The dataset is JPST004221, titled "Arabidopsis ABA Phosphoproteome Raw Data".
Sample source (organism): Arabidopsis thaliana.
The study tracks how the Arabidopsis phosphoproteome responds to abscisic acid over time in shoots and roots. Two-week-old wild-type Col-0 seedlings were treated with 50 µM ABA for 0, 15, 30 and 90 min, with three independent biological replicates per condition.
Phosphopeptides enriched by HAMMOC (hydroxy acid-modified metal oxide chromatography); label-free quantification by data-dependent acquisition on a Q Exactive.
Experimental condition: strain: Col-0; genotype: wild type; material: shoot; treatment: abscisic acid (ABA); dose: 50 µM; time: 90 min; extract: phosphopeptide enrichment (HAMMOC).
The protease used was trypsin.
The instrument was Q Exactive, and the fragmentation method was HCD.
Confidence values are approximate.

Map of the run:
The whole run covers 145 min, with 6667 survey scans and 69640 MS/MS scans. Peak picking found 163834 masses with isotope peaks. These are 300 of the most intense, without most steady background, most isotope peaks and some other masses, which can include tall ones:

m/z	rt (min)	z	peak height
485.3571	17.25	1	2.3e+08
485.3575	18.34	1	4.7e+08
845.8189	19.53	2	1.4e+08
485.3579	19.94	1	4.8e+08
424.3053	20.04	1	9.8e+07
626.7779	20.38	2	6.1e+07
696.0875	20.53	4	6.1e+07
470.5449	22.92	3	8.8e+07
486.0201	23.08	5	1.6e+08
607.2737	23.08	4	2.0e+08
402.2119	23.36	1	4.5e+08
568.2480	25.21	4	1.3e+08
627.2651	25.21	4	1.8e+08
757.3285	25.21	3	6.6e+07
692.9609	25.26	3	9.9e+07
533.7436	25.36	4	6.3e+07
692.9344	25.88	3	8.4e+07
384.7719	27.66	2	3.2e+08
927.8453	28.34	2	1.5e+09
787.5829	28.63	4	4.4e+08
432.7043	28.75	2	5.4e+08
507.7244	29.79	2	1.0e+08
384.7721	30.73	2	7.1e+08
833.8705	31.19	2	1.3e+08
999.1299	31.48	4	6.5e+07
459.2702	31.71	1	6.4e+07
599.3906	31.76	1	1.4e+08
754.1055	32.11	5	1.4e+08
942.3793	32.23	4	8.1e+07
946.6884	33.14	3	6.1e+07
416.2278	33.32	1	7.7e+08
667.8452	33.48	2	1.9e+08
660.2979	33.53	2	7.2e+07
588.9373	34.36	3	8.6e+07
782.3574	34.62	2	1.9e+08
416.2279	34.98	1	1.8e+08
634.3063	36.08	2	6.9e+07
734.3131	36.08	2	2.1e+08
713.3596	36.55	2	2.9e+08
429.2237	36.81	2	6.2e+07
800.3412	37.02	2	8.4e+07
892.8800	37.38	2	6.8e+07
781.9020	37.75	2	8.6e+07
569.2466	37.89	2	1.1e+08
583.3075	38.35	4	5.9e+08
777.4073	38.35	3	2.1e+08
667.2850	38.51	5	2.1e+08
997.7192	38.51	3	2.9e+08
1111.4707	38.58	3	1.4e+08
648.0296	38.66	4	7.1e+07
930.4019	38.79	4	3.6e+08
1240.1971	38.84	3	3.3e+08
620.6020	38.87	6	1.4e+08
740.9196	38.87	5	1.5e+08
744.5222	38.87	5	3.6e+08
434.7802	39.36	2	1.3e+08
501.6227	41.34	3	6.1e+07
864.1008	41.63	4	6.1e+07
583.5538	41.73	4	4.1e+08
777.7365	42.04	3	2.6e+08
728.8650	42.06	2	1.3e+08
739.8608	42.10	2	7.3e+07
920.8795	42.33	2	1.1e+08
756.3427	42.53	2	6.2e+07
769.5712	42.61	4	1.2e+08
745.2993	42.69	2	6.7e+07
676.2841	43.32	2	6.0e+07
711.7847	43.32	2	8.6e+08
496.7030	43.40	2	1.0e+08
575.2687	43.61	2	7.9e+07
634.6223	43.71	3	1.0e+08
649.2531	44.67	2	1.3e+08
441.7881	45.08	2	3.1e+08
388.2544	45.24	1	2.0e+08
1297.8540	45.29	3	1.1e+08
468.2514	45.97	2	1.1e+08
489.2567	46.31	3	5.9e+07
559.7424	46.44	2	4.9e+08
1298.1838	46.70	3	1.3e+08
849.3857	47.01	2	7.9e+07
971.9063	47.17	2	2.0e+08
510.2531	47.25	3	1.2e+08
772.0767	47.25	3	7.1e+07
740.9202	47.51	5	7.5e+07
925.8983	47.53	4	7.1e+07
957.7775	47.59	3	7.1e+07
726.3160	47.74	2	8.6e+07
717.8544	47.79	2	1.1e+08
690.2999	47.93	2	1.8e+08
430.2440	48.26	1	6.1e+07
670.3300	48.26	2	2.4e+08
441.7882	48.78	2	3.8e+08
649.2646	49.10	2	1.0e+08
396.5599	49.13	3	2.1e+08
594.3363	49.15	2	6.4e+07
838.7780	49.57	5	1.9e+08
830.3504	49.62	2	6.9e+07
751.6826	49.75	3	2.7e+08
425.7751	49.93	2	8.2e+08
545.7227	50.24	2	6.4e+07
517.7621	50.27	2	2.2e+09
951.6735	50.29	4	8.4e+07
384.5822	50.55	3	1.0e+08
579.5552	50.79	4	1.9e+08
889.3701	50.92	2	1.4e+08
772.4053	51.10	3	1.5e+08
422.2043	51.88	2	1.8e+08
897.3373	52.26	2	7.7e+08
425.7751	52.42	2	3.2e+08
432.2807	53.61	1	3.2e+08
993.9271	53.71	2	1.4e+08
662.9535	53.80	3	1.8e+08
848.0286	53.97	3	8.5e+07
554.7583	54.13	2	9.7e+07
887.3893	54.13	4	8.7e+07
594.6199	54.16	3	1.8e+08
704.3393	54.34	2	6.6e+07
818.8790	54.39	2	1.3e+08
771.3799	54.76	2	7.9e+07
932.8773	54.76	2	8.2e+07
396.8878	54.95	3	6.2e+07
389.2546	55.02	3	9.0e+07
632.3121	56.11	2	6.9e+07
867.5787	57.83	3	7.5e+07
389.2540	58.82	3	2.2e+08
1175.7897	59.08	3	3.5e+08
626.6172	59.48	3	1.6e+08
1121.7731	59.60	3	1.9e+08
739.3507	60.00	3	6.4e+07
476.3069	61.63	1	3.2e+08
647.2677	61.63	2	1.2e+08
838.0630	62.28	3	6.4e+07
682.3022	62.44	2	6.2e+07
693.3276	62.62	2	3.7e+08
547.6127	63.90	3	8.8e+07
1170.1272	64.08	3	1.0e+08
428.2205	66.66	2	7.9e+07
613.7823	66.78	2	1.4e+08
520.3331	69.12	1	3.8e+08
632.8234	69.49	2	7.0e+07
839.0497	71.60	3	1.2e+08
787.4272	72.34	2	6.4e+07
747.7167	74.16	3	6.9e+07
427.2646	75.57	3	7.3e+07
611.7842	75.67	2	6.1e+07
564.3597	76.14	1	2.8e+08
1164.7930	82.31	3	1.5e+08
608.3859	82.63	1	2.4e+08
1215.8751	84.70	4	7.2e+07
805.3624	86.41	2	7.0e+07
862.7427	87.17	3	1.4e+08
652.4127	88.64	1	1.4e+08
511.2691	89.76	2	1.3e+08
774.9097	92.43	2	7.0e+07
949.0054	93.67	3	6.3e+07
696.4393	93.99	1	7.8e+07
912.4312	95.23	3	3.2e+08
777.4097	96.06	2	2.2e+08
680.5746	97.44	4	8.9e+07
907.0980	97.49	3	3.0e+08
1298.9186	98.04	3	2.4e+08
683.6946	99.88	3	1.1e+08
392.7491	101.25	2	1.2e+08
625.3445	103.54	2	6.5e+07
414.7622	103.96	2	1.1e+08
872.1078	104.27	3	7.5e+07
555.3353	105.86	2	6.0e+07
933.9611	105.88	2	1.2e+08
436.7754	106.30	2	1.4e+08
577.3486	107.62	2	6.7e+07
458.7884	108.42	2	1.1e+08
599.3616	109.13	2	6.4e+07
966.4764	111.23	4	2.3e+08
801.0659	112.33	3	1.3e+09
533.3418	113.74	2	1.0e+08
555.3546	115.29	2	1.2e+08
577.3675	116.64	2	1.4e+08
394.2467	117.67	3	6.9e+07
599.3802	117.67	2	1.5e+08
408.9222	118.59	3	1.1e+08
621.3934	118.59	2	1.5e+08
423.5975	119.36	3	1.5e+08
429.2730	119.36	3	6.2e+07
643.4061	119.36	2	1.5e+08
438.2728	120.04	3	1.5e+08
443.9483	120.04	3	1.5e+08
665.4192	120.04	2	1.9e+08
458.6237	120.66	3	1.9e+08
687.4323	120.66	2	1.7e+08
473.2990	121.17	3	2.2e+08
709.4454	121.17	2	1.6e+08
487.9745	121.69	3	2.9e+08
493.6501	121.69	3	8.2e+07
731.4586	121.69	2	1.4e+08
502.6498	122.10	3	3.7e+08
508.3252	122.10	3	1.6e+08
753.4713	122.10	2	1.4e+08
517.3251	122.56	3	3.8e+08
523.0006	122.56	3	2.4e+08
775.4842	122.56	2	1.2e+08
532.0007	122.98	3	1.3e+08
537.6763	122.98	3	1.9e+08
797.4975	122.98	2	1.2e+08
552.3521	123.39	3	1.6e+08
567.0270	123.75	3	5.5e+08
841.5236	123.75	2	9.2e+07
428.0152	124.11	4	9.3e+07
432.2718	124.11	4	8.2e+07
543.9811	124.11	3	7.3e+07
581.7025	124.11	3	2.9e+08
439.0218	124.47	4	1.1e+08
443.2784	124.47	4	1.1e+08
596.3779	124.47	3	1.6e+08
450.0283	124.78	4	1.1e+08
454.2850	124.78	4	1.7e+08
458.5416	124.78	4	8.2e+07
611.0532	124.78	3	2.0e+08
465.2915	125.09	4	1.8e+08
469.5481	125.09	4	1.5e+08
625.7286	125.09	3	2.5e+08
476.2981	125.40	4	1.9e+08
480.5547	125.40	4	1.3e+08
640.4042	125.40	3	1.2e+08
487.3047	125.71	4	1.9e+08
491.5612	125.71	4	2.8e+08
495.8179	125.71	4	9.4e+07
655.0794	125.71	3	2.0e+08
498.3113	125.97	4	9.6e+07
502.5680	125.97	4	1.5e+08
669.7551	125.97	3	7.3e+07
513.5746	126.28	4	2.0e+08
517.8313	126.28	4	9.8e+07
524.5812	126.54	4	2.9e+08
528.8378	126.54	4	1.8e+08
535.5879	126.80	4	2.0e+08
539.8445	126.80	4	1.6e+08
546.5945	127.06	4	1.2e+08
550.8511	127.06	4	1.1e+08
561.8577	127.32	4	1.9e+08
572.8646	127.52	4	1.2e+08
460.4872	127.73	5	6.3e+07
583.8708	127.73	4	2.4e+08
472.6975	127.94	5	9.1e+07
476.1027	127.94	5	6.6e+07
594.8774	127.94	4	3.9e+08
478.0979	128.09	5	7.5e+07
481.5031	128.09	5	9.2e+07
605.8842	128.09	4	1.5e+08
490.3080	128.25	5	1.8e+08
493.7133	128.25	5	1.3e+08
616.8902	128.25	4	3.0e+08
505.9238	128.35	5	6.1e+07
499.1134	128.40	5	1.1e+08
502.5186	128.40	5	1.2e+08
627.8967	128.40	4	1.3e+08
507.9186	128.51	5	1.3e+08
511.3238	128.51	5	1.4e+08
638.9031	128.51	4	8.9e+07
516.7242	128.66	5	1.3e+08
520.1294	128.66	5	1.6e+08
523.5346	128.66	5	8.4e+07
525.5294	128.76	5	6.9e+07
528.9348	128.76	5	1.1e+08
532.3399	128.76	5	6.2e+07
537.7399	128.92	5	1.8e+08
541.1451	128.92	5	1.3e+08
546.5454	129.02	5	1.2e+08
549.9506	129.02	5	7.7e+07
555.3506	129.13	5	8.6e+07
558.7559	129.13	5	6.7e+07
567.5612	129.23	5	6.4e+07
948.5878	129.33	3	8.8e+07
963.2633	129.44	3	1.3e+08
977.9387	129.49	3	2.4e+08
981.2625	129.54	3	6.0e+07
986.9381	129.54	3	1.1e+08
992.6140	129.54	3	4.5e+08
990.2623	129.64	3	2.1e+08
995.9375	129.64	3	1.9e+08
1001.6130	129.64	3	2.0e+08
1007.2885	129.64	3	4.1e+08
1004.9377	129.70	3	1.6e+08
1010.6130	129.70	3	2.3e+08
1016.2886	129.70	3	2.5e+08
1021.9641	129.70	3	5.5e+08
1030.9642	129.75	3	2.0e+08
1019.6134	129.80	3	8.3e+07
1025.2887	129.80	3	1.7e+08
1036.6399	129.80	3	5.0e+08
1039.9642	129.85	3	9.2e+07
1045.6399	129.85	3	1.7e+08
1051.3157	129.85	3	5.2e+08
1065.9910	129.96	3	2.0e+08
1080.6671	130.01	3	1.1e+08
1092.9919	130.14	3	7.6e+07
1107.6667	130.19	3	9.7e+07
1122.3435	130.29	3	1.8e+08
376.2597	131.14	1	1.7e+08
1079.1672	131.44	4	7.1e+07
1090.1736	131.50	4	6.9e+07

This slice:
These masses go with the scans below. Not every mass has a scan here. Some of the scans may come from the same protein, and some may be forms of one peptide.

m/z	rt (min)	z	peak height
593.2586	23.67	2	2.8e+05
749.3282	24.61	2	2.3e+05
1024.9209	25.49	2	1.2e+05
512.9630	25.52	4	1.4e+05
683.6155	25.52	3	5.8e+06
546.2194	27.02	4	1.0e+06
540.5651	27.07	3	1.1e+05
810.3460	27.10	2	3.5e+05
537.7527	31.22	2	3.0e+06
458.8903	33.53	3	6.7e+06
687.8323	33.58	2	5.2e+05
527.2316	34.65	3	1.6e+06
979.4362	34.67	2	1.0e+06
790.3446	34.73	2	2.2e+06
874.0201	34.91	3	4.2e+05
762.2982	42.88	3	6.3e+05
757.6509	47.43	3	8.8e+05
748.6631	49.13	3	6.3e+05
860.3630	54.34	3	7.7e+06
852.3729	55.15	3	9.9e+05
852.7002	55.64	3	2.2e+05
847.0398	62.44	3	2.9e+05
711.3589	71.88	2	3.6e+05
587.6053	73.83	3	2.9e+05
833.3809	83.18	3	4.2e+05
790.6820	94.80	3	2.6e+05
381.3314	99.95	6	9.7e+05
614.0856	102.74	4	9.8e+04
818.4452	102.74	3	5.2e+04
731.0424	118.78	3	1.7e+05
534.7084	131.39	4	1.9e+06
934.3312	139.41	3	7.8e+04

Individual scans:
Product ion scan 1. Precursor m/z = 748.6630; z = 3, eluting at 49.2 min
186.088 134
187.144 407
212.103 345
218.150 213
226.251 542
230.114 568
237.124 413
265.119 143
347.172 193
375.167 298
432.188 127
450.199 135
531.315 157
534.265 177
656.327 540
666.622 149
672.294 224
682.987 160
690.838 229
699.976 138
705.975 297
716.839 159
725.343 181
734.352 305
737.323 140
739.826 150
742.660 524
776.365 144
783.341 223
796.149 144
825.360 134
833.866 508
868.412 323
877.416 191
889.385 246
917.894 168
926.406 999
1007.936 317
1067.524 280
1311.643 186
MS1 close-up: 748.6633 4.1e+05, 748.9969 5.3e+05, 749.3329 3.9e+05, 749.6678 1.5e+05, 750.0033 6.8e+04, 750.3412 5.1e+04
Peptide call: GATYGQTSS(ph)PFGNNNHAEIAK
Certainty: confident
Source protein: RING/FYVE/PHD zinc finger superfamily protein (At1g50620, Q9C6P8)
Fragment annotation:
m/z 218.15: y2+
m/z 531.32: y5+
m/z 1067.52: y10+
m/z 534.27: y10++
m/z 1311.64: y12+
m/z 656.33: y12++
m/z 739.83: y13++
m/z 783.34: y14++
m/z 833.87: y15++
m/z 926.41: y17++
m/z 1007.94: y18++
m/z 672.29: y18+++
m/z 705.98: y19+++
m/z 230.11: b3+
m/z 450.20: b5+
m/z 690.84: y13-H3PO4++
m/z 734.35: y14-H3PO4++
m/z 825.36: y15-NH3++
m/z 889.39: y16-NH3++
m/z 877.42: y17-H3PO4++
m/z 917.89: y17-NH3++
m/z 212.10: b3-H2O+
m/z 375.17: b4-H2O+
m/z 432.19: b5-H2O+
m/z 742.66: precursor-H2O+++
m/z 186.09: int. GQ
m/z 237.12: int. TY-CO
m/z 265.12: int. TY

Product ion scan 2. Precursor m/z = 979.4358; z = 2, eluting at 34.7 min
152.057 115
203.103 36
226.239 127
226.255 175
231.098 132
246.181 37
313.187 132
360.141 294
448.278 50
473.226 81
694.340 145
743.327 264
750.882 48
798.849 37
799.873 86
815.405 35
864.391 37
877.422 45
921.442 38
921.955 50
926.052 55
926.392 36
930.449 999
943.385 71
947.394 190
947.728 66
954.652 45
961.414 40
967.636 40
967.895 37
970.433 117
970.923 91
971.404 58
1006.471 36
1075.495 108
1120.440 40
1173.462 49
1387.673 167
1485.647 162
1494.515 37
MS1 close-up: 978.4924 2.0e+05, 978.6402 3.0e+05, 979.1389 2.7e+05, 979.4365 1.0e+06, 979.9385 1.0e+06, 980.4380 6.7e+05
Peptide call: TEELPSKS(ph)EGNEETTVK
Certainty: fairly confident
Source protein: YTH domain-containing family protein (Q9LNG4)
Fragment annotation:
m/z 246.18: y2+
m/z 448.28: y4+
m/z 877.42: y8+
m/z 1006.47: y9+
m/z 1173.46: y10+
m/z 1485.65: y13+
m/z 743.33: y13++
m/z 799.87: y14++
m/z 864.39: y15++
m/z 231.10: b2+
m/z 360.14: b3+
m/z 473.23: b4+
m/z 1075.50: y10-H3PO4+
m/z 1387.67: y13-H3PO4+
m/z 694.34: y13-H3PO4++
m/z 750.88: y14-H3PO4++
m/z 815.41: y15-H3PO4++
m/z 203.10: a2+
m/z 930.45: precursor-H3PO4++
m/z 970.43: precursor-H2O++
m/z 970.92: precursor-NH3++
m/z 313.19: int. PSK

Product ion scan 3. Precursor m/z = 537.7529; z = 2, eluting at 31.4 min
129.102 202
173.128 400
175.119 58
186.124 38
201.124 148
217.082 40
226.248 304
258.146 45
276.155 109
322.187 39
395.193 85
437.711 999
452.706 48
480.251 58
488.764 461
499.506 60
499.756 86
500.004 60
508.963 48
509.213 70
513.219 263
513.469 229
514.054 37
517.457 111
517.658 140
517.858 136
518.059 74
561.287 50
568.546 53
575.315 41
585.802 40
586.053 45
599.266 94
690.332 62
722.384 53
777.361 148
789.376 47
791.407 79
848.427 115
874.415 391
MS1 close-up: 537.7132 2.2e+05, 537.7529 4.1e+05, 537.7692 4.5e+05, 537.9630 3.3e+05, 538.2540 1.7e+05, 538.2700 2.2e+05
Peptide call: KGS(ph)FALSER
Certainty: confident
Source protein: hypothetical protein (At5g54630, A0A5S9YE13)
Fragment annotation:
m/z 175.12: y1+
m/z 575.32: y5+
m/z 722.38: y6+
m/z 186.12: b2+
m/z 791.41: y7-H3PO4+
m/z 848.43: y8-H3PO4+
m/z 488.76: precursor-H3PO4++

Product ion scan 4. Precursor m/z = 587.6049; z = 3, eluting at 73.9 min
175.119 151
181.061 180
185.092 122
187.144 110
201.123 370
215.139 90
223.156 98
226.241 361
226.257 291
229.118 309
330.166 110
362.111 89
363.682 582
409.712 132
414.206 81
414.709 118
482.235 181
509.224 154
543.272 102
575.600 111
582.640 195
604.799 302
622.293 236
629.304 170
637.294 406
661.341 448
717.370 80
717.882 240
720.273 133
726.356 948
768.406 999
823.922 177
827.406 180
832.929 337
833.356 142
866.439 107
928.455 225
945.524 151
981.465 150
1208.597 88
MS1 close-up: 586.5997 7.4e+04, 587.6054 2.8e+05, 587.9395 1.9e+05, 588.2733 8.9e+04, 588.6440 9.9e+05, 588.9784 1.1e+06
Peptide call: HIGS(ph)SSALTTPFYSGR
Certainty: doubtful
Competing matches: HIGSS(ph)SALTTPFYSGR (doubtful); HIGSSS(ph)ALTTPFYSGR (doubtful)
Source protein: hypothetical protein (At4g36970, A0A654FW99)
Fragment annotation (top candidate):
m/z 175.12: y1+
m/z 482.24: y4+
m/z 629.30: y5+
m/z 726.36: y6+
m/z 363.68: y6++
m/z 827.41: y7+
m/z 414.21: y7++
m/z 928.46: y8+
m/z 720.27: b7+
m/z 833.36: b8+
m/z 622.29: b7-H3PO4+
m/z 509.22: b10-H2O++
m/z 223.16: a2+

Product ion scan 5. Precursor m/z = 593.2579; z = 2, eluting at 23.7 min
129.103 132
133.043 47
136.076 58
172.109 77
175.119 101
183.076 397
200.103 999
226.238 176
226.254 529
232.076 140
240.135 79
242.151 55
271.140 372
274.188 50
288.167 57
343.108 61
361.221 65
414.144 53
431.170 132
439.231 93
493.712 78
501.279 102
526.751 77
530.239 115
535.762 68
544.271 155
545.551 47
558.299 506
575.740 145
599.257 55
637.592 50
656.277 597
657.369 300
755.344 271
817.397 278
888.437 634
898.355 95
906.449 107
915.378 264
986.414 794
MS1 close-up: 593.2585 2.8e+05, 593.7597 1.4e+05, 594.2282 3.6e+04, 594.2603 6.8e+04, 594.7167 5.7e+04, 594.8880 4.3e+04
Peptide call: AQAC(cam)VGGT(ph)SVR
Certainty: leaning
Competing matches: AQAC(cam)VGGTS(ph)VR (doubtful)
Source protein: Eukaryotic initiation factor 4A-3 (TIF4A-3, Q9CAI7)
Fragment annotation (top candidate):
m/z 175.12: y1+
m/z 274.19: y2+
m/z 361.22: y3+
m/z 599.26: y5+
m/z 656.28: y6+
m/z 755.34: y7+
m/z 915.38: y8+
m/z 986.41: y9+
m/z 493.71: y9++
m/z 200.10: b2+
m/z 271.14: b3+
m/z 431.17: b4+
m/z 530.24: b5+
m/z 501.28: y5-H3PO4+
m/z 558.30: y6-H3PO4+
m/z 657.37: y7-H3PO4+
m/z 817.40: y8-H3PO4+
m/z 898.36: y8-NH3+
m/z 888.44: y9-H3PO4+
m/z 183.08: b2-NH3+
m/z 414.14: b4-NH3+
m/z 172.11: a2+
m/z 544.27: precursor-H3PO4++
m/z 232.08: int. AC(cam)
m/z 133.04: imm. C(cam)

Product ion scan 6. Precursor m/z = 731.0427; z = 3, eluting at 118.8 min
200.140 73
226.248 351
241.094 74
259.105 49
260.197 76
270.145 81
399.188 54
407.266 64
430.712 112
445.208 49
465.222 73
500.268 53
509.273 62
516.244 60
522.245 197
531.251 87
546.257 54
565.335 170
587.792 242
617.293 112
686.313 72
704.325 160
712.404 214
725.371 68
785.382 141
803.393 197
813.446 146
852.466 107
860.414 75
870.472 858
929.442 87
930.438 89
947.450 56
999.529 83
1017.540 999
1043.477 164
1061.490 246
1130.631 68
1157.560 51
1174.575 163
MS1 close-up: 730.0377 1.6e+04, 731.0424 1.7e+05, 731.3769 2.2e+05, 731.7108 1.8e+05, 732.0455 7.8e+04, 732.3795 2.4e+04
Peptide call: TPAEFASVGSNIFGTFGTFLK
Certainty: confident
Source protein: Glutathione S-transferase DHAR1, mitochondrial (DHAR1, Q9FWR4)
Fragment annotation:
m/z 260.20: y2+
m/z 407.27: y3+
m/z 565.34: y5+
m/z 712.40: y6+
m/z 813.45: y7+
m/z 870.47: y8+
m/z 1017.54: y9+
m/z 509.27: y9++
m/z 1130.63: y10+
m/z 270.15: b3+
m/z 399.19: b4+
m/z 546.26: b5+
m/z 617.29: b6+
m/z 704.33: b7+
m/z 803.39: b8+
m/z 860.41: b9+
m/z 947.45: b10+
m/z 1061.49: b11+
m/z 1174.58: b12+
m/z 852.47: y8-H2O+
m/z 999.53: y9-H2O+
m/z 500.27: y9-H2O++
m/z 686.31: b7-H2O+
m/z 785.38: b8-H2O+
m/z 929.44: b10-H2O+
m/z 1043.48: b11-H2O+
m/z 725.37: precursor-NH3+++
m/z 241.09: int. GSN-H2O
m/z 259.11: int. GSN
m/z 445.21: int. PAEF
m/z 516.24: int. PAEFA
m/z 930.44: b10-H2O+ 13C

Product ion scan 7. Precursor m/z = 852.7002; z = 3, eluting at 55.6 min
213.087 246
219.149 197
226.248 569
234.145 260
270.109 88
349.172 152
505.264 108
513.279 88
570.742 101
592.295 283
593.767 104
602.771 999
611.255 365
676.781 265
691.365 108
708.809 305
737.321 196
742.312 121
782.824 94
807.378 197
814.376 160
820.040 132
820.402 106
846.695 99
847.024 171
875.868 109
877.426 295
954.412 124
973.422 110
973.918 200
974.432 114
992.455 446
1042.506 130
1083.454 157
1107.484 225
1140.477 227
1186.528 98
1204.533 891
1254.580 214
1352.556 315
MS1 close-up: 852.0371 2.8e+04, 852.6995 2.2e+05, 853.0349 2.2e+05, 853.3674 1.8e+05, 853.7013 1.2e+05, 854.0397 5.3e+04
Peptide call: S(ph)SSLRPVM(ox)EGPDPDN(deam)GEVSGVDSK
Certainty: fairly confident
Source protein: Glutamyl-tRNA (Gln) amidotransferase subunit A (DUF620) (BDR5, Q9C6D0)
Fragment annotation:
m/z 234.15: y2+
m/z 349.17: y3+
m/z 505.26: y5+
m/z 592.30: y6+
m/z 691.37: y7+
m/z 820.40: y8+
m/z 877.43: y9+
m/z 992.46: y10+
m/z 1107.48: y11+
m/z 1204.53: y12+
m/z 602.77: y12++
m/z 708.81: y14++
m/z 737.32: y15++
m/z 973.42: y19++
m/z 611.26: b5+
m/z 807.38: b7+
m/z 954.41: b8+
m/z 1083.45: b9+
m/z 1140.48: b10+
m/z 570.74: b10++
m/z 1352.56: b12+
m/z 676.78: b12++
m/z 782.82: b14++
m/z 1186.53: y12-H2O+
m/z 593.77: y12-H2O++
m/z 513.28: b5-H3PO4+
m/z 1042.51: b10-H3PO4+
m/z 1254.58: b12-H3PO4+
m/z 820.04: precursor-H3PO4+++
m/z 846.70: precursor-H2O+++
m/z 847.02: precursor-NH3+++
m/z 213.09: int. PD
m/z 270.11: int. GPD
m/z 973.92: y19++ 13C

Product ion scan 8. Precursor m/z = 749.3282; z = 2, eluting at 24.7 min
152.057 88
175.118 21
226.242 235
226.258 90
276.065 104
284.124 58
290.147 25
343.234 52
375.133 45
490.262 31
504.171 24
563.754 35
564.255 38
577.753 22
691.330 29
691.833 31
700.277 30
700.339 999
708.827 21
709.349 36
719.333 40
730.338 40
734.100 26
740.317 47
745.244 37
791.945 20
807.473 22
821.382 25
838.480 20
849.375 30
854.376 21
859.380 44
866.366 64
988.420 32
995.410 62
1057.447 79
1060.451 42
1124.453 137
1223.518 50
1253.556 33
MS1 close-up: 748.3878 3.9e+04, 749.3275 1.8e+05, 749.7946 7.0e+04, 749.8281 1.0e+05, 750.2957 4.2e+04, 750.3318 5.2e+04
Peptide call: RDEETVEES(ph)PVK
Certainty: confident
Source protein: RING/FYVE/PHD zinc finger superfamily protein (At1g50620, Q9C6P8)
Fragment annotation:
m/z 343.23: y3+
m/z 730.34: b6+
m/z 859.38: b7+
m/z 988.42: b8+
m/z 849.38: y7-H2O+
m/z 1057.45: b9-H3PO4+
m/z 577.75: b10-H3PO4++
m/z 1253.56: b11-H3PO4+
m/z 700.34: precursor-H3PO4++
m/z 740.32: precursor-H2O++

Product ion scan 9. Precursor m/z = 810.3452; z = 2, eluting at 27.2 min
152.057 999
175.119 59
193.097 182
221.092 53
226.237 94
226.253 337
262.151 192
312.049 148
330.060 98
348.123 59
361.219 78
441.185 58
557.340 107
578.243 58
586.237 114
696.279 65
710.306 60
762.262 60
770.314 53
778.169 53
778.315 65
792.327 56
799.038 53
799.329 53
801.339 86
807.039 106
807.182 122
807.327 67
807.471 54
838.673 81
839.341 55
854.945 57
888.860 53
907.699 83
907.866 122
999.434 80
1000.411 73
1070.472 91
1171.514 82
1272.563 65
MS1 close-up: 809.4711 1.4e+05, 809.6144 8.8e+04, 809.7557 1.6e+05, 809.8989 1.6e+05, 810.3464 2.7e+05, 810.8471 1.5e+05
Peptide call: AEM(ox)TTAM(ox)QS(ph)PVVSR
Certainty: confident
Source protein: hypothetical protein (At4g36970, A0A654FW99)
Fragment annotation:
m/z 175.12: y1+
m/z 262.15: y2+
m/z 361.22: y3+
m/z 557.34: y5+
m/z 999.43: y8+
m/z 1070.47: y9+
m/z 1171.51: y10+
m/z 1272.56: y11+
m/z 710.31: y12++
m/z 348.12: b3+
m/z 801.34: precursor-H2O++

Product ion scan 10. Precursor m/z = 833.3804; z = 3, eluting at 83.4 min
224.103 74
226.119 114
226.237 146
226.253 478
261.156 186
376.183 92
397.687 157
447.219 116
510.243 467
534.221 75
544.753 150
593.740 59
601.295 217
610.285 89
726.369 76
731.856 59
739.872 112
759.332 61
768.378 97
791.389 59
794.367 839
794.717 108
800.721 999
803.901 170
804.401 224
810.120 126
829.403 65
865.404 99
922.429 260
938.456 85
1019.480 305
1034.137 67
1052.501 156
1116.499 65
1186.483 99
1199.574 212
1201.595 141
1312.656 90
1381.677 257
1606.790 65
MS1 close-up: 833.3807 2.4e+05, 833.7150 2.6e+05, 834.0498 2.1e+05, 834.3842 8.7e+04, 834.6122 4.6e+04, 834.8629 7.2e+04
Peptide call: KTSVSSNSFGGFLS(ph)PGAPSYADNK
Certainty: confident
Source protein: hypothetical protein (At4g36970, A0A654FW99)
Fragment annotation:
m/z 261.16: y2+
m/z 376.18: y3+
m/z 447.22: y4+
m/z 610.29: y5+
m/z 794.37: y7+
m/z 397.69: y7++
m/z 865.40: y8+
m/z 922.43: y9+
m/z 1019.48: y10+
m/z 510.24: y10++
m/z 1186.48: y11+
m/z 593.74: y11++
m/z 791.39: b8+
m/z 938.46: b9+
m/z 1052.50: b11+
m/z 1199.57: b12+
m/z 1312.66: b13+
m/z 544.75: y11-H3PO4++
m/z 1201.60: y12-H3PO4+
m/z 601.30: y12-H3PO4++
m/z 731.86: y15-H3PO4++
m/z 1381.68: b14-H3PO4+
m/z 739.87: b15-H3PO4++
m/z 768.38: b16-H3PO4++
m/z 1606.79: b17-H3PO4+
m/z 803.90: b17-H3PO4++
m/z 800.72: precursor-H3PO4+++
m/z 226.12: int. PGA
m/z 534.22: int. PSYAD
m/z 804.40: b17-H3PO4++ 13C

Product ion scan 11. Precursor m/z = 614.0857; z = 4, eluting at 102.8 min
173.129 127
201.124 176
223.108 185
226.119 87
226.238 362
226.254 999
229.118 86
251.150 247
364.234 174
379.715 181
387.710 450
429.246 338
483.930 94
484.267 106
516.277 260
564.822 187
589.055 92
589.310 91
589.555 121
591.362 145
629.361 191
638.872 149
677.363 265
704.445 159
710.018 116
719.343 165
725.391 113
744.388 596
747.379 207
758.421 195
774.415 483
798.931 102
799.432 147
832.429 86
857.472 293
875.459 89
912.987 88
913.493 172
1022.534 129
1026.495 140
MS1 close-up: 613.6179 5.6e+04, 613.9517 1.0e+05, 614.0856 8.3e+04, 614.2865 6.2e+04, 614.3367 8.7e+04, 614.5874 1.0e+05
Peptide call: IHLINLSDKPQW(kyn)FLDISPQGK
Certainty: fairly confident
Source protein: Glutathione S-transferase DHAR1, mitochondrial (DHAR1, Q9FWR4)
Fragment annotation:
m/z 429.25: y4+
m/z 516.28: y5+
m/z 629.36: y6+
m/z 744.39: y7+
m/z 857.47: y8+
m/z 774.42: y13++
m/z 251.15: b2+
m/z 364.23: b3+
m/z 591.36: b5+
m/z 704.45: b6+
m/z 725.39: b12++
m/z 483.93: b12+++
m/z 798.93: b13++
m/z 912.99: b15++
m/z 173.13: int. LS-CO
m/z 201.12: int. LS
m/z 226.12: int. PQ
m/z 229.12: int. LD
m/z 484.27: b12+++ 13C
m/z 799.43: b13++ 13C
m/z 913.49: b15++ 13C

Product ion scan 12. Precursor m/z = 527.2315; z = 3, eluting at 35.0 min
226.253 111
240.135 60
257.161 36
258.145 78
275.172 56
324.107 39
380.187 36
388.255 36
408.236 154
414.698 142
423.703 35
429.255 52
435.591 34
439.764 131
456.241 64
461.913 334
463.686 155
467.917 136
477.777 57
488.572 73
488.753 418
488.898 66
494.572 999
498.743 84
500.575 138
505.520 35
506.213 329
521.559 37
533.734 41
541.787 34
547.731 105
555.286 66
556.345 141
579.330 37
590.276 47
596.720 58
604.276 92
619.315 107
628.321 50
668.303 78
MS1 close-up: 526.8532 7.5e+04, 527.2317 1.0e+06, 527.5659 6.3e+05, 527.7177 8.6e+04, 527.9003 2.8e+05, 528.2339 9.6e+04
Peptide call: RS(ph)LS(ph)PRS(ph)PALQK
Certainty: confident
Source protein: Serine/arginine-rich splicing factor SC35 (SC35, Q9FMG4)
Fragment annotation:
m/z 275.17: y2+
m/z 388.26: y3+
m/z 556.35: y5+
m/z 488.75: y8++
m/z 324.11: b2+
m/z 596.72: b9++
m/z 257.16: y2-H2O+
m/z 258.15: y2-NH3+
m/z 439.76: y8-H3PO4++
m/z 506.21: b4-H3PO4+
m/z 380.19: b6-H3PO4++
m/z 463.69: b7-H3PO4++
m/z 547.73: b9-H3PO4++
m/z 604.28: b10-H3PO4++
m/z 668.30: b11-H3PO4++
m/z 494.57: precursor-H3PO4+++
m/z 521.56: precursor-NH3+++

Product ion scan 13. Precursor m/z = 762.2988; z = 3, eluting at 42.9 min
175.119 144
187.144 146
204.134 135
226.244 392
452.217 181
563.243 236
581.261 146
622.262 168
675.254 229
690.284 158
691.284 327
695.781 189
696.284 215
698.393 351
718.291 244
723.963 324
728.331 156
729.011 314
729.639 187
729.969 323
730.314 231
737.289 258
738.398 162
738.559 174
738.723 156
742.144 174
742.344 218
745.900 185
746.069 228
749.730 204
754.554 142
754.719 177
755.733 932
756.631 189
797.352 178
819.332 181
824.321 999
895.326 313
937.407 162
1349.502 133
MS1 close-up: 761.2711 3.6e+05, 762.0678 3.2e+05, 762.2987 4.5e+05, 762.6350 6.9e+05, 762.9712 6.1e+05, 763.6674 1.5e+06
Peptide call: M(ox)REEEAGNDDNLS(ph)FETM(ox)GK
Certainty: fairly confident
Source protein: hypothetical protein (At1g32630, A0A384KX27)
Fragment annotation:
m/z 204.13: y2+
m/z 452.22: y4+
m/z 581.26: y5+
m/z 728.33: y6+
m/z 895.33: y7+
m/z 819.33: b7+
m/z 695.78: b12++
m/z 797.35: y7-H3PO4+
m/z 729.64: precursor-H3PO4+++
m/z 696.28: b12++ 13C
m/z 729.97: precursor-H3PO4+++ 13C

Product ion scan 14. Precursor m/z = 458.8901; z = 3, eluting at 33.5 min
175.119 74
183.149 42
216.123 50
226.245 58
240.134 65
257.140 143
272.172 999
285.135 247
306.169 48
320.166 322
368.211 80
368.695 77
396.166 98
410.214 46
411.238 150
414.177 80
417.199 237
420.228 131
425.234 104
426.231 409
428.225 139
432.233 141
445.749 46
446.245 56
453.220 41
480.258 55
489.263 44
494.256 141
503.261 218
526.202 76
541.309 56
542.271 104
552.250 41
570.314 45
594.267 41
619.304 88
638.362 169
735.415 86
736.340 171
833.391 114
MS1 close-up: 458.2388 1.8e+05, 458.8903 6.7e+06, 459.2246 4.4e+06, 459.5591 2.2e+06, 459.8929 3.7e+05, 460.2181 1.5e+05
Peptide call: HFEKPPISS(ph)PR
Certainty: fairly confident
Source protein: hypothetical protein (At5g54630, A0A5S9YE13)
Fragment annotation:
m/z 175.12: y1+
m/z 272.17: y2+
m/z 526.20: y4+
m/z 736.34: y6+
m/z 833.39: y7+
m/z 417.20: y7++
m/z 619.30: y10++
m/z 285.14: b2+
m/z 414.18: b3+
m/z 542.27: b4+
m/z 320.17: b5++
m/z 368.70: b6++
m/z 425.23: b7++
m/z 552.25: b9++
m/z 428.23: y4-H3PO4+
m/z 541.31: y5-H3PO4+
m/z 638.36: y6-H3PO4+
m/z 735.42: y7-H3PO4+
m/z 368.21: y7-H3PO4++
m/z 570.31: y10-H3PO4++
m/z 396.17: b3-H2O+
m/z 503.26: b9-H3PO4++
m/z 257.14: a2+
m/z 426.23: precursor-H3PO4+++

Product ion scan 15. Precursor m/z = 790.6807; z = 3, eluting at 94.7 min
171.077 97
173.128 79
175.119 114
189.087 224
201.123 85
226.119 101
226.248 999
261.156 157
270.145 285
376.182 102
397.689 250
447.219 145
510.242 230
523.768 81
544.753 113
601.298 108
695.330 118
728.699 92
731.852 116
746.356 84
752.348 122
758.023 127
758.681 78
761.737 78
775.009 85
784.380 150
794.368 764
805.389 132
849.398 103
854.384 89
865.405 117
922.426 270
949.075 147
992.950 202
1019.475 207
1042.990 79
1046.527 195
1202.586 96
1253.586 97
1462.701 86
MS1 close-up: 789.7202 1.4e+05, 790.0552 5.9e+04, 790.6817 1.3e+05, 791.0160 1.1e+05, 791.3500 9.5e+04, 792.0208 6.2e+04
Relative to scan 10, this peptide measures about 128.10 Da lighter. The peaks in common include scan 10's y3+, y4+, y7+, y7++, y8+, y9+, y10+ and y10++.
Peptide call: TSVSSNSFGGFLS(ph)PGAPSYADNK
Certainty: confident
Source protein: hypothetical protein (At4g36970, A0A654FW99)
Fragment annotation:
m/z 261.16: y2+
m/z 376.18: y3+
m/z 447.22: y4+
m/z 794.37: y7+
m/z 397.69: y7++
m/z 865.41: y8+
m/z 922.43: y9+
m/z 1019.48: y10+
m/z 510.24: y10++
m/z 189.09: b2+
m/z 544.75: y11-H3PO4++
m/z 601.30: y12-H3PO4++
m/z 1462.70: y15-H3PO4+
m/z 731.85: y15-H3PO4++
m/z 805.39: y16-H3PO4++
m/z 992.95: y20-H3PO4++
m/z 171.08: b2-H2O+
m/z 270.15: b3-H2O+
m/z 1253.59: b13-H3PO4+
m/z 758.02: precursor-H3PO4+++
m/z 226.12: int. PGA

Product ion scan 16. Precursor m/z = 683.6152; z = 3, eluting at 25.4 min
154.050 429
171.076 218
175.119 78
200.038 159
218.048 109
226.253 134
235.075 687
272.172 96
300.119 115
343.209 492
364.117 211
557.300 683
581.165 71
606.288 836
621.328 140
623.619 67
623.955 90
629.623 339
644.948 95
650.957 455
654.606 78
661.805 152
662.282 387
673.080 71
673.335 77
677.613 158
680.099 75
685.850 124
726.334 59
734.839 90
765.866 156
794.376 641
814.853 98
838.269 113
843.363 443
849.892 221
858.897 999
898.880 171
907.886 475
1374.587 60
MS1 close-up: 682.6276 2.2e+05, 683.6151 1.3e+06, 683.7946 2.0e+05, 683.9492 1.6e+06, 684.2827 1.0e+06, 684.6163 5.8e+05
Peptide call: SM(ox)EGC(cam)EQPPRHS(ph)VDAPR
Certainty: confident
Source protein: hypothetical protein (At4g24760, A0A654FSL2)
Fragment annotation:
m/z 175.12: y1+
m/z 272.17: y2+
m/z 343.21: y3+
m/z 557.30: y5+
m/z 606.29: y10++
m/z 734.84: y12++
m/z 814.85: y13++
m/z 843.36: y14++
m/z 907.89: y15++
m/z 654.61: y16+++
m/z 235.08: b2+
m/z 364.12: b3+
m/z 581.17: b5+
m/z 838.27: b7+
m/z 621.33: y11-H3PO4++
m/z 661.81: y11-NH3++
m/z 685.85: y12-H3PO4++
m/z 765.87: y13-H3PO4++
m/z 794.38: y14-H3PO4++
m/z 858.90: y15-H3PO4++
m/z 898.88: y15-H2O++
m/z 171.08: b2-CH4SO+
m/z 300.12: b3-CH4SO+
m/z 650.96: precursor-H3PO4+++
m/z 662.28: precursor-CH4SO+++
m/z 677.61: precursor-H2O+++

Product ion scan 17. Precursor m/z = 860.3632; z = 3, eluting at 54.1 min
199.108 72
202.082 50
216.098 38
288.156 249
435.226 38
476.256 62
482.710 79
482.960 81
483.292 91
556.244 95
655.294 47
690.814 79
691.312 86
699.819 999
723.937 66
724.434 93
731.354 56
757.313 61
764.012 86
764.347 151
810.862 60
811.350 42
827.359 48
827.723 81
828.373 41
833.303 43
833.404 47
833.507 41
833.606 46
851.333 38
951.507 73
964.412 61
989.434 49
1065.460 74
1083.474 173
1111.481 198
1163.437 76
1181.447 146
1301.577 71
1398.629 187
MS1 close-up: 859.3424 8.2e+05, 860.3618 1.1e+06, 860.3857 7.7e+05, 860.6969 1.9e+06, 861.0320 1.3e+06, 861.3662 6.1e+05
Peptide call: SASQAENS(ph)PTQPPSQSNTDHFPTA
Certainty: tentative
Competing matches: S(ph)ASQAENSPTQPPSQSNTDHFPTA (doubtful); SAS(ph)QAENSPTQPPSQSNTDHFPTA (doubtful)
Source protein: RING/FYVE/PHD zinc finger superfamily protein (At1g50620, Q9C6P8)
Fragment annotation (top candidate):
m/z 288.16: y3+
m/z 435.23: y4+
m/z 989.43: y9+
m/z 1301.58: y12+
m/z 1398.63: y13+
m/z 699.82: y13++
m/z 1181.45: b11+
m/z 690.81: y13-H2O++
m/z 691.31: y13-NH3++
m/z 757.31: b8-H3PO4+
m/z 1083.47: b11-H3PO4+
m/z 1163.44: b11-H2O+
m/z 199.11: int. PT
m/z 202.08: int. SN
m/z 216.10: int. SQ

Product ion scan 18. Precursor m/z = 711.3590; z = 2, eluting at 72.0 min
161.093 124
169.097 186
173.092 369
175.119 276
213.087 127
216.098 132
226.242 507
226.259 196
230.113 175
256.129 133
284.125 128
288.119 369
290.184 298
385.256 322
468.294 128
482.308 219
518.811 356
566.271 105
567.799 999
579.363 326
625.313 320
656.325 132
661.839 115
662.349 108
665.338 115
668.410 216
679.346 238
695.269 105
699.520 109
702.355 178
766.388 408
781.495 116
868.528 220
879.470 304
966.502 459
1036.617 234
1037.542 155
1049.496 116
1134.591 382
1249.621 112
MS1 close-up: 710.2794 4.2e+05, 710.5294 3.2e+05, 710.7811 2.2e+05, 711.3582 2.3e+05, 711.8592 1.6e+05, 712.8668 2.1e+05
Peptide call: TADPASLTVT(ph)PIR
Certainty: confident
Source protein: hypothetical protein (AT9943_LOCUS9717, A0A7G2EIV8)
Fragment annotation:
m/z 175.12: y1+
m/z 385.26: y3+
m/z 566.27: y4+
m/z 665.34: y5+
m/z 766.39: y6+
m/z 879.47: y7+
m/z 966.50: y8+
m/z 1037.54: y9+
m/z 1134.59: y10+
m/z 567.80: y10++
m/z 1249.62: y11+
m/z 625.31: y11++
m/z 173.09: b2+
m/z 288.12: b3+
m/z 656.33: b7+
m/z 468.29: y4-H3PO4+
m/z 668.41: y6-H3PO4+
m/z 781.50: y7-H3PO4+
m/z 868.53: y8-H3PO4+
m/z 1036.62: y10-H3PO4+
m/z 518.81: y10-H3PO4++
m/z 702.36: precursor-H2O++
m/z 169.10: int. PA
m/z 213.09: int. DP
m/z 256.13: int. PAS
m/z 284.13: int. ADP

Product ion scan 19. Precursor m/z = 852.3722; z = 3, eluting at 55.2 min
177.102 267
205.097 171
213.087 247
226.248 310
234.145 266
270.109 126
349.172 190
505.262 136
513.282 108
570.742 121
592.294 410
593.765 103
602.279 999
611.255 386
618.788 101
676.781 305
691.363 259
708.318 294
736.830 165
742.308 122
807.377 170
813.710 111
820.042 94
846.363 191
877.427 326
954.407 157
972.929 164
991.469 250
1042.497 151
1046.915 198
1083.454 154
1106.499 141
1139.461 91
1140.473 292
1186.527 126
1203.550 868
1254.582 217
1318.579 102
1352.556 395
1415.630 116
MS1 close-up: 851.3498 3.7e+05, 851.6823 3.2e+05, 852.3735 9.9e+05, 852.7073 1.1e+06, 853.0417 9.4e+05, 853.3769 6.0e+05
Peptide call: SS(ph)SLRPVM(ox)EGPDPDNGEVSGVDSK
Certainty: tentative
Competing matches: SSS(ph)LRPVM(ox)EGPDPDNGEVSGVDSK (doubtful); S(ph)SSLRPVM(ox)EGPDPDNGEVSGVDSK (doubtful)
Source protein: Glutamyl-tRNA (Gln) amidotransferase subunit A (DUF620) (BDR5, Q9C6D0)
Fragment annotation (top candidate):
m/z 234.15: y2+
m/z 349.17: y3+
m/z 505.26: y5+
m/z 592.29: y6+
m/z 691.36: y7+
m/z 877.43: y9+
m/z 991.47: y10+
m/z 1106.50: y11+
m/z 1203.55: y12+
m/z 602.28: y12++
m/z 1318.58: y13+
m/z 1415.63: y14+
m/z 736.83: y15++
m/z 972.93: y19++
m/z 611.26: b5+
m/z 807.38: b7+
m/z 954.41: b8+
m/z 1083.45: b9+
m/z 1140.47: b10+
m/z 570.74: b10++
m/z 1352.56: b12+
m/z 676.78: b12++
m/z 1186.53: y12-NH3+
m/z 593.77: y12-NH3++
m/z 513.28: b5-H3PO4+
m/z 1042.50: b10-H3PO4+
m/z 1254.58: b12-H3PO4+
m/z 846.36: precursor-H2O+++
m/z 213.09: int. PD
m/z 270.11: int. GPD

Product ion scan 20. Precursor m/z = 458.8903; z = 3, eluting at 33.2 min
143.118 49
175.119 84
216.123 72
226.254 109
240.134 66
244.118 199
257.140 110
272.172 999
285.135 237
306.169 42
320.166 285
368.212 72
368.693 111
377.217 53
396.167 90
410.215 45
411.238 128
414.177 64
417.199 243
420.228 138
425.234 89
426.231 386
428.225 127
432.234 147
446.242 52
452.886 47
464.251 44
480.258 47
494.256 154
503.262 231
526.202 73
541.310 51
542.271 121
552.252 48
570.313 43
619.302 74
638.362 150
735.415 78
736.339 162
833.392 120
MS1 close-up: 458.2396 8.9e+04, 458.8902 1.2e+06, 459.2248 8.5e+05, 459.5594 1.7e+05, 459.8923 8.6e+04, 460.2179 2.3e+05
Same precursor as scan 14 and at about the same time. Shared peaks include that scan's b9++, y1+, y2+, y4+, y6+, y7+, y7++ and y10++.
Peptide call: HFEKPPISS(ph)PR
Certainty: fairly confident
Source protein: hypothetical protein (At5g54630, A0A5S9YE13)
Fragment annotation:
m/z 175.12: y1+
m/z 272.17: y2+
m/z 526.20: y4+
m/z 736.34: y6+
m/z 833.39: y7+
m/z 417.20: y7++
m/z 619.30: y10++
m/z 285.14: b2+
m/z 414.18: b3+
m/z 542.27: b4+
m/z 320.17: b5++
m/z 368.69: b6++
m/z 425.23: b7++
m/z 552.25: b9++
m/z 428.23: y4-H3PO4+
m/z 541.31: y5-H3PO4+
m/z 638.36: y6-H3PO4+
m/z 735.42: y7-H3PO4+
m/z 368.21: y7-H3PO4++
m/z 570.31: y10-H3PO4++
m/z 396.17: b3-H2O+
m/z 503.26: b9-H3PO4++
m/z 257.14: a2+
m/z 426.23: precursor-H3PO4+++
m/z 452.89: precursor-H2O+++

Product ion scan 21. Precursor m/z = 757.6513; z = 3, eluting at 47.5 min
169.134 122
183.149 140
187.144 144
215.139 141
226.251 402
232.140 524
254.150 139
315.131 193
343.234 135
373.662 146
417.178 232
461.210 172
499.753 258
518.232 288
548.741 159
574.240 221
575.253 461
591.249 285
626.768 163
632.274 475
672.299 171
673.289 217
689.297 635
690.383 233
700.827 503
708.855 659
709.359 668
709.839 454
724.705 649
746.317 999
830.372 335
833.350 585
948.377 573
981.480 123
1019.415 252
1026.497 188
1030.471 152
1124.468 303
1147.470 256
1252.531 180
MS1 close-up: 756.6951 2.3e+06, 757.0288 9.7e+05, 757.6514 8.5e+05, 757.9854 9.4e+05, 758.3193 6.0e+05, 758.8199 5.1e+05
Peptide call: ITGVGDM(ox)AS(ph)PVGAADSGGGGGGGN(deam)GR
Certainty: tentative
Source protein: hypothetical protein (At5g54630, A0A5S9YE13), if the peptide is right
Fragment annotation:
m/z 232.14: y2+
m/z 461.21: y5+
m/z 518.23: y6+
m/z 575.25: y7+
m/z 632.27: y8+
m/z 689.30: y9+
m/z 746.32: y10+
m/z 373.66: y10++
m/z 833.35: y11+
m/z 417.18: y11++
m/z 948.38: y12+
m/z 1019.42: y13+
m/z 1147.47: y15+
m/z 574.24: y15++
m/z 672.30: y17++
m/z 215.14: b2+
m/z 1124.47: b11+
m/z 1252.53: b13+
m/z 254.15: b3-H2O+
m/z 830.37: b9-H3PO4+
m/z 1026.50: b11-H3PO4+
m/z 187.14: a2+
m/z 315.13: int. GAAD

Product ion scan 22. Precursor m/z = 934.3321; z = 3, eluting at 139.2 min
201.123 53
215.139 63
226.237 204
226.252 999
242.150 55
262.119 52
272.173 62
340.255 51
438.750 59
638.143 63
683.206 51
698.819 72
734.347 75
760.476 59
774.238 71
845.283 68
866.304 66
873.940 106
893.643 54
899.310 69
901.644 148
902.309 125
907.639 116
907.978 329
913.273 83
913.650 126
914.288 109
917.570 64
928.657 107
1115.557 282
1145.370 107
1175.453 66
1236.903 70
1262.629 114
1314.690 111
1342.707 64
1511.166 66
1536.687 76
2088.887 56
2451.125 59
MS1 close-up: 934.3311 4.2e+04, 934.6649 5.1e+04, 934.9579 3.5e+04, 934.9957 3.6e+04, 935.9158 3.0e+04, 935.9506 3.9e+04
Peptide call: unidentified

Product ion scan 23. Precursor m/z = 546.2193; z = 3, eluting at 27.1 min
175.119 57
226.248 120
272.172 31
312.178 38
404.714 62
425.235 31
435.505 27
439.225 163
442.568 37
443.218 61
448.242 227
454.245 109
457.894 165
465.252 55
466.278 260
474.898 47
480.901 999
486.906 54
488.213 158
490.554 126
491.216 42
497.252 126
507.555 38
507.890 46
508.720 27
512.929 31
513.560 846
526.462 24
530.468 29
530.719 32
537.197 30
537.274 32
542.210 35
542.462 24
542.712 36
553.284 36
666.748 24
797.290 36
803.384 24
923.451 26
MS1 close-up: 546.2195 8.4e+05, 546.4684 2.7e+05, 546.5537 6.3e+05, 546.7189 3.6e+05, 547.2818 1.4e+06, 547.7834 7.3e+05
Peptide call: S(ph)PPRYS(ph)RS(ph)PPPR
Certainty: doubtful
Competing matches: S(ph)PPRY(ph)SRS(ph)PPPR (doubtful)
Source protein: Serine/arginine-rich SC35-like splicing factor SCL30A (SCL30A, Q9LHP2), if the peptide is right
Fragment annotation (top candidate):
m/z 175.12: y1+
m/z 272.17: y2+
m/z 466.28: y4+
m/z 490.55: y11+++
m/z 537.20: b8-H3PO4++
m/z 513.56: precursor-H3PO4+++

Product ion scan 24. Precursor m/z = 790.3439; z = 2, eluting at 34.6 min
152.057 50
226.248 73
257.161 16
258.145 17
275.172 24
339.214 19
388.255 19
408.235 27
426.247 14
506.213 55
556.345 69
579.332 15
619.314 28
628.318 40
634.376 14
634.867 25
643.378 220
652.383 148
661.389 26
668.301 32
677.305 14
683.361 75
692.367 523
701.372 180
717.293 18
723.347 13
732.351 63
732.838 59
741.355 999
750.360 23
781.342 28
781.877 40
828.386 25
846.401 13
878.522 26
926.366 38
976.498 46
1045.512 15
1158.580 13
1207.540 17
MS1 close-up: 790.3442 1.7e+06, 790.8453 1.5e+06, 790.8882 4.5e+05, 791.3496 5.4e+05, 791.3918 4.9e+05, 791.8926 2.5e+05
The same neutral mass as scan 12, in a different charge state and at about the same time. Recurring here: that scan's y2+, y3+ and y5+.
Peptide call: RS(ph)LS(ph)PRS(ph)PALQK
Certainty: confident
Source protein: Serine/arginine-rich splicing factor SC35 (SC35, Q9FMG4)
Fragment annotation:
m/z 275.17: y2+
m/z 388.26: y3+
m/z 556.35: y5+
m/z 723.35: y6+
m/z 976.50: y8+
m/z 717.29: b11++
m/z 257.16: y2-H2O+
m/z 258.15: y2-NH3+
m/z 878.52: y8-H3PO4+
m/z 1045.51: y9-H3PO4+
m/z 339.21: b3-H3PO4+
m/z 506.21: b4-H3PO4+
m/z 926.37: b7-H3PO4+
m/z 1207.54: b10-H3PO4+
m/z 668.30: b11-H3PO4++
m/z 741.36: precursor-H3PO4++
m/z 781.34: precursor-H2O++

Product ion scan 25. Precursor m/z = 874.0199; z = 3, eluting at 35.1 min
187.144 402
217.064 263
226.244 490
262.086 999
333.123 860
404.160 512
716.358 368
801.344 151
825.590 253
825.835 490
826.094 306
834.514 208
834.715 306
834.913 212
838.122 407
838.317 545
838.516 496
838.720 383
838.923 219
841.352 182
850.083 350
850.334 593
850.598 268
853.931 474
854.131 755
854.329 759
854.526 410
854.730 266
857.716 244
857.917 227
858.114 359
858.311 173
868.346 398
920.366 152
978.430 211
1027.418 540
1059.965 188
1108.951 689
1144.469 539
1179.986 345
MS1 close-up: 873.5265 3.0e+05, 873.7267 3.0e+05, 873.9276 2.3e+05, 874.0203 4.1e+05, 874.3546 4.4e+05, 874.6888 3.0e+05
Peptide call: M(ox)NAAYSQNLSGTGHC(cam)ES(ph)PENQTK
Certainty: tentative
Competing matches: M(ox)NAAYSQNLS(ph)GTGHC(cam)ESPENQTK (doubtful)
Source protein: Protein TIFY 4B (TIFY4B, Q8GY55), if the peptide is right
Fragment annotation (top candidate):
m/z 716.36: y6+
m/z 1027.42: y18++
m/z 1108.95: y19++
m/z 1144.47: y20++
m/z 1179.99: y21++
m/z 262.09: b2+
m/z 333.12: b3+
m/z 404.16: b4+
m/z 978.43: y18-H3PO4++
m/z 1059.97: y19-H3PO4++
m/z 868.35: precursor-NH3+++

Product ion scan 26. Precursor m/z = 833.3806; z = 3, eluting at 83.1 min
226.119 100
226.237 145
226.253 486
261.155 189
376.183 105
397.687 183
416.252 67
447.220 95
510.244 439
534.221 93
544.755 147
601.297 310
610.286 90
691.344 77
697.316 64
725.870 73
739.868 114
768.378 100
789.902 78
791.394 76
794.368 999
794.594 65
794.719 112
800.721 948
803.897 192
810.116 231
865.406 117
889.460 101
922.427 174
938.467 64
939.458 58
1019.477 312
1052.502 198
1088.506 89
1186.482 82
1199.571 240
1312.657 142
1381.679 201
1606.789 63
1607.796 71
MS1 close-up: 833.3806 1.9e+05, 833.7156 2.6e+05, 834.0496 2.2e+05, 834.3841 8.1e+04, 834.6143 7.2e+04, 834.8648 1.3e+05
The same precursor as scan 10 and at about the same time. Shared peaks include scan 10's y5+, y7+, y7++, y8+, y9+, y10+, y10++ and y11+.
Peptide call: KTSVSSNSFGGFLS(ph)PGAPSYADNK
Certainty: confident
Source protein: hypothetical protein (At4g36970, A0A654FW99)
Fragment annotation:
m/z 261.16: y2+
m/z 376.18: y3+
m/z 447.22: y4+
m/z 610.29: y5+
m/z 697.32: y6+
m/z 794.37: y7+
m/z 397.69: y7++
m/z 865.41: y8+
m/z 922.43: y9+
m/z 1019.48: y10+
m/z 510.24: y10++
m/z 1186.48: y11+
m/z 416.25: b4+
m/z 791.39: b8+
m/z 938.47: b9+
m/z 1052.50: b11+
m/z 1199.57: b12+
m/z 1312.66: b13+
m/z 1088.51: y11-H3PO4+
m/z 544.76: y11-H3PO4++
m/z 601.30: y12-H3PO4++
m/z 1381.68: b14-H3PO4+
m/z 691.34: b14-H3PO4++
m/z 739.87: b15-H3PO4++
m/z 768.38: b16-H3PO4++
m/z 1606.79: b17-H3PO4+
m/z 803.90: b17-H3PO4++
m/z 800.72: precursor-H3PO4+++
m/z 226.12: int. PGA
m/z 534.22: int. PSYAD
m/z 1607.80: b17-H3PO4+ 13C

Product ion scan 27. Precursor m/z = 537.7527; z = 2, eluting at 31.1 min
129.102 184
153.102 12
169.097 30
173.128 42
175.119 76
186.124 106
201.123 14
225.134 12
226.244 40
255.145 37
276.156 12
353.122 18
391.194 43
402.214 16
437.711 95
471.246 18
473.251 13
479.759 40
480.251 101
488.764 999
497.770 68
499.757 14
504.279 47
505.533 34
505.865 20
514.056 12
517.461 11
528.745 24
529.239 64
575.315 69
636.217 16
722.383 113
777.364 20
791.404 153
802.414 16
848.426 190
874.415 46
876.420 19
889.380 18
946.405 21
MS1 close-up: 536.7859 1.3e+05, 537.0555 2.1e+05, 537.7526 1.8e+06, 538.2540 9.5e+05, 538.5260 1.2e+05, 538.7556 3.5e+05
The same precursor as scan 3 and at about the same time. Shared peaks include scan 3's b2+, y1+, y5+ and y6+.
Peptide call: KGS(ph)FALSER
Certainty: confident
Source protein: hypothetical protein (At5g54630, A0A5S9YE13)
Fragment annotation:
m/z 175.12: y1+
m/z 391.19: y3+
m/z 504.28: y4+
m/z 575.32: y5+
m/z 722.38: y6+
m/z 889.38: y7+
m/z 946.41: y8+
m/z 186.12: b2+
m/z 353.12: b3+
m/z 791.40: y7-H3PO4+
m/z 848.43: y8-H3PO4+
m/z 169.10: b2-NH3+
m/z 255.15: b3-H3PO4+
m/z 402.21: b4-H3PO4+
m/z 473.25: b5-H3PO4+
m/z 802.41: b8-H3PO4+
m/z 488.76: precursor-H3PO4++
m/z 528.75: precursor-H2O++
m/z 529.24: precursor-NH3++
m/z 173.13: int. LS-CO
m/z 201.12: int. LS

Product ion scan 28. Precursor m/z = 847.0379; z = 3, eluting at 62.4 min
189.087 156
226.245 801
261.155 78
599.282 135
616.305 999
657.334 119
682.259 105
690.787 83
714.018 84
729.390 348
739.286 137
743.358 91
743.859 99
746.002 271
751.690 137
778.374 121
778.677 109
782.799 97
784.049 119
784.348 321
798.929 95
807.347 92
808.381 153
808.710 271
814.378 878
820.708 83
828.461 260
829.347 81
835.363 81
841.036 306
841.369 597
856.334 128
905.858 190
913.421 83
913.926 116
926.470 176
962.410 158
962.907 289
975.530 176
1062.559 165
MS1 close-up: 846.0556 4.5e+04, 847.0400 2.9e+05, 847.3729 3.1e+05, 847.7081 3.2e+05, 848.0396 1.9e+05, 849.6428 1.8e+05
Peptide call: TSN(deam)GC(cam)S(ph)PLRGDHNSFVLPGNSNK
Certainty: fairly confident
Source protein: F13M7.22 protein (F13M7.22, Q9MAS8)
Fragment annotation:
m/z 261.16: y2+
m/z 616.31: y6+
m/z 729.39: y7+
m/z 828.46: y8+
m/z 975.53: y9+
m/z 1062.56: y10+
m/z 657.33: y12++
m/z 743.36: y14++
m/z 926.47: y17++
m/z 746.00: y20+++
m/z 784.35: y21+++
m/z 189.09: b2+
m/z 682.26: b12++
m/z 739.29: b13++
m/z 782.80: b14++
m/z 856.33: b15++
m/z 905.86: b16++
m/z 962.41: b17++
m/z 599.28: y6-NH3+
m/z 807.35: b15-H3PO4++
m/z 913.42: b17-H3PO4++
m/z 814.38: precursor-H3PO4+++
m/z 841.04: precursor-H2O+++
m/z 841.37: precursor-NH3+++
m/z 743.86: y14++ 13C
m/z 913.93: b17-H3PO4++ 13C
m/z 962.91: b17++ 13C

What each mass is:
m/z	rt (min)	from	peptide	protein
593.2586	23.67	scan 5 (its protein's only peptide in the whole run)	AQAC(cam)VGGT(ph)SVR (site uncertain)	TIF4A-3 (rests on one peptide)
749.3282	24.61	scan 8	RDEETVEES(ph)PVK	RING/FYVE/PHD zinc finger superfamily protein (Q9C6P8)
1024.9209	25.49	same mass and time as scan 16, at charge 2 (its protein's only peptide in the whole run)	SM(ox)EGC(cam)EQPPRHS(ph)VDAPR	hypothetical protein (A0A654FSL2) (rests on one peptide)
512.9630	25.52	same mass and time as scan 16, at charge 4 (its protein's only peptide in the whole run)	SM(ox)EGC(cam)EQPPRHS(ph)VDAPR	hypothetical protein (A0A654FSL2) (rests on one peptide)
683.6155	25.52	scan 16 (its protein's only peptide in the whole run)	SM(ox)EGC(cam)EQPPRHS(ph)VDAPR	hypothetical protein (A0A654FSL2) (rests on one peptide)
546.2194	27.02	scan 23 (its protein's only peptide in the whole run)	S(ph)PPRYS(ph)RS(ph)PPPR (only a guess)	SCL30A, if the peptide is right (rests on one peptide)
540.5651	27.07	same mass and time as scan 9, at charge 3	AEM(ox)TTAM(ox)QS(ph)PVVSR	hypothetical protein (A0A654FW99)
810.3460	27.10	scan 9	AEM(ox)TTAM(ox)QS(ph)PVVSR	hypothetical protein (A0A654FW99)
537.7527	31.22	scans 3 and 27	KGS(ph)FALSER	hypothetical protein (A0A5S9YE13)
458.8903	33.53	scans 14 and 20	HFEKPPISS(ph)PR	hypothetical protein (A0A5S9YE13)
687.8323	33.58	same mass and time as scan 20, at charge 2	HFEKPPISS(ph)PR	hypothetical protein (A0A5S9YE13)
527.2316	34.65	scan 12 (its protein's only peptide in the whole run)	RS(ph)LS(ph)PRS(ph)PALQK	SC35 (rests on one peptide)
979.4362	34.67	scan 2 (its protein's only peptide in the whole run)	TEELPSKS(ph)EGNEETTVK	YTH domain-containing family protein (Q9LNG4) (rests on one peptide)
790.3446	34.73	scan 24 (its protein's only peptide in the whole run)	RS(ph)LS(ph)PRS(ph)PALQK	SC35 (rests on one peptide)
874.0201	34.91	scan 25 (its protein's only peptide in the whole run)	M(ox)NAAYSQNLSGTGHC(cam)ES(ph)PENQTK (uncertain)	TIFY4B, if the peptide is right (rests on one peptide)
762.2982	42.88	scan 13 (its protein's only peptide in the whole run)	M(ox)REEEAGNDDNLS(ph)FETM(ox)GK	hypothetical protein (A0A384KX27) (rests on one peptide)
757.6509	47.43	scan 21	ITGVGDM(ox)AS(ph)PVGAADSGGGGGGGN(deam)GR (uncertain)	hypothetical protein (A0A5S9YE13), if the peptide is right
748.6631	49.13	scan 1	GATYGQTSS(ph)PFGNNNHAEIAK	RING/FYVE/PHD zinc finger superfamily protein (Q9C6P8)
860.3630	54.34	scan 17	SASQAENS(ph)PTQPPSQSNTDHFPTA (site uncertain)	RING/FYVE/PHD zinc finger superfamily protein (Q9C6P8)
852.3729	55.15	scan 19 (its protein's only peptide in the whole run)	SS(ph)SLRPVM(ox)EGPDPDNGEVSGVDSK (site uncertain)	BDR5 (rests on one peptide)
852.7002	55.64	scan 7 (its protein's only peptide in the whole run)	S(ph)SSLRPVM(ox)EGPDPDN(deam)GEVSGVDSK	BDR5 (rests on one peptide)
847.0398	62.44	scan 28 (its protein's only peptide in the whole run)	TSN(deam)GC(cam)S(ph)PLRGDHNSFVLPGNSNK	F13M7.22 (rests on one peptide)
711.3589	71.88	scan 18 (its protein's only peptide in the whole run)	TADPASLTVT(ph)PIR	hypothetical protein (A0A7G2EIV8) (rests on one peptide)
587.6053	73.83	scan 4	HIGS(ph)SSALTTPFYSGR (site uncertain)	hypothetical protein (A0A654FW99)
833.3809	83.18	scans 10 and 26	KTSVSSNSFGGFLS(ph)PGAPSYADNK	hypothetical protein (A0A654FW99)
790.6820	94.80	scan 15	TSVSSNSFGGFLS(ph)PGAPSYADNK	hypothetical protein (A0A654FW99)
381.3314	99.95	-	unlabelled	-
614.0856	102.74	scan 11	IHLINLSDKPQW(kyn)FLDISPQGK	DHAR1
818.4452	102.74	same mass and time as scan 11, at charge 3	IHLINLSDKPQW(kyn)FLDISPQGK	DHAR1
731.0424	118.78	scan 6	TPAEFASVGSNIFGTFGTFLK	DHAR1
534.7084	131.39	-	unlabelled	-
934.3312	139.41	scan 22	unlabelled	-

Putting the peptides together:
- Scans 1, 8 and 17: 3 peptides of RING/FYVE/PHD zinc finger superfamily protein (At1g50620, Q9C6P8). These scans cover residues 20-31, 274-294 and 606-629 of its 629 residues.
- Scans 3, 14, 20 and 27: 2 peptides of hypothetical protein (At5g54630, A0A5S9YE13). These scans cover residues 96-106 and 186-194 of its 472 residues. Scan 21 may belong here too.
- Scans 4, 9, 10, 15 and 26: 4 peptides of hypothetical protein (At4g36970, A0A654FW99). These scans cover residues 3-26, 51-66 and 211-224 of its 427 residues.
- Scans 6 and 11: 2 peptides of Glutathione S-transferase DHAR1, mitochondrial (DHAR1, Q9FWR4). These scans cover residues 39-59 and 91-111 of its 213 residues.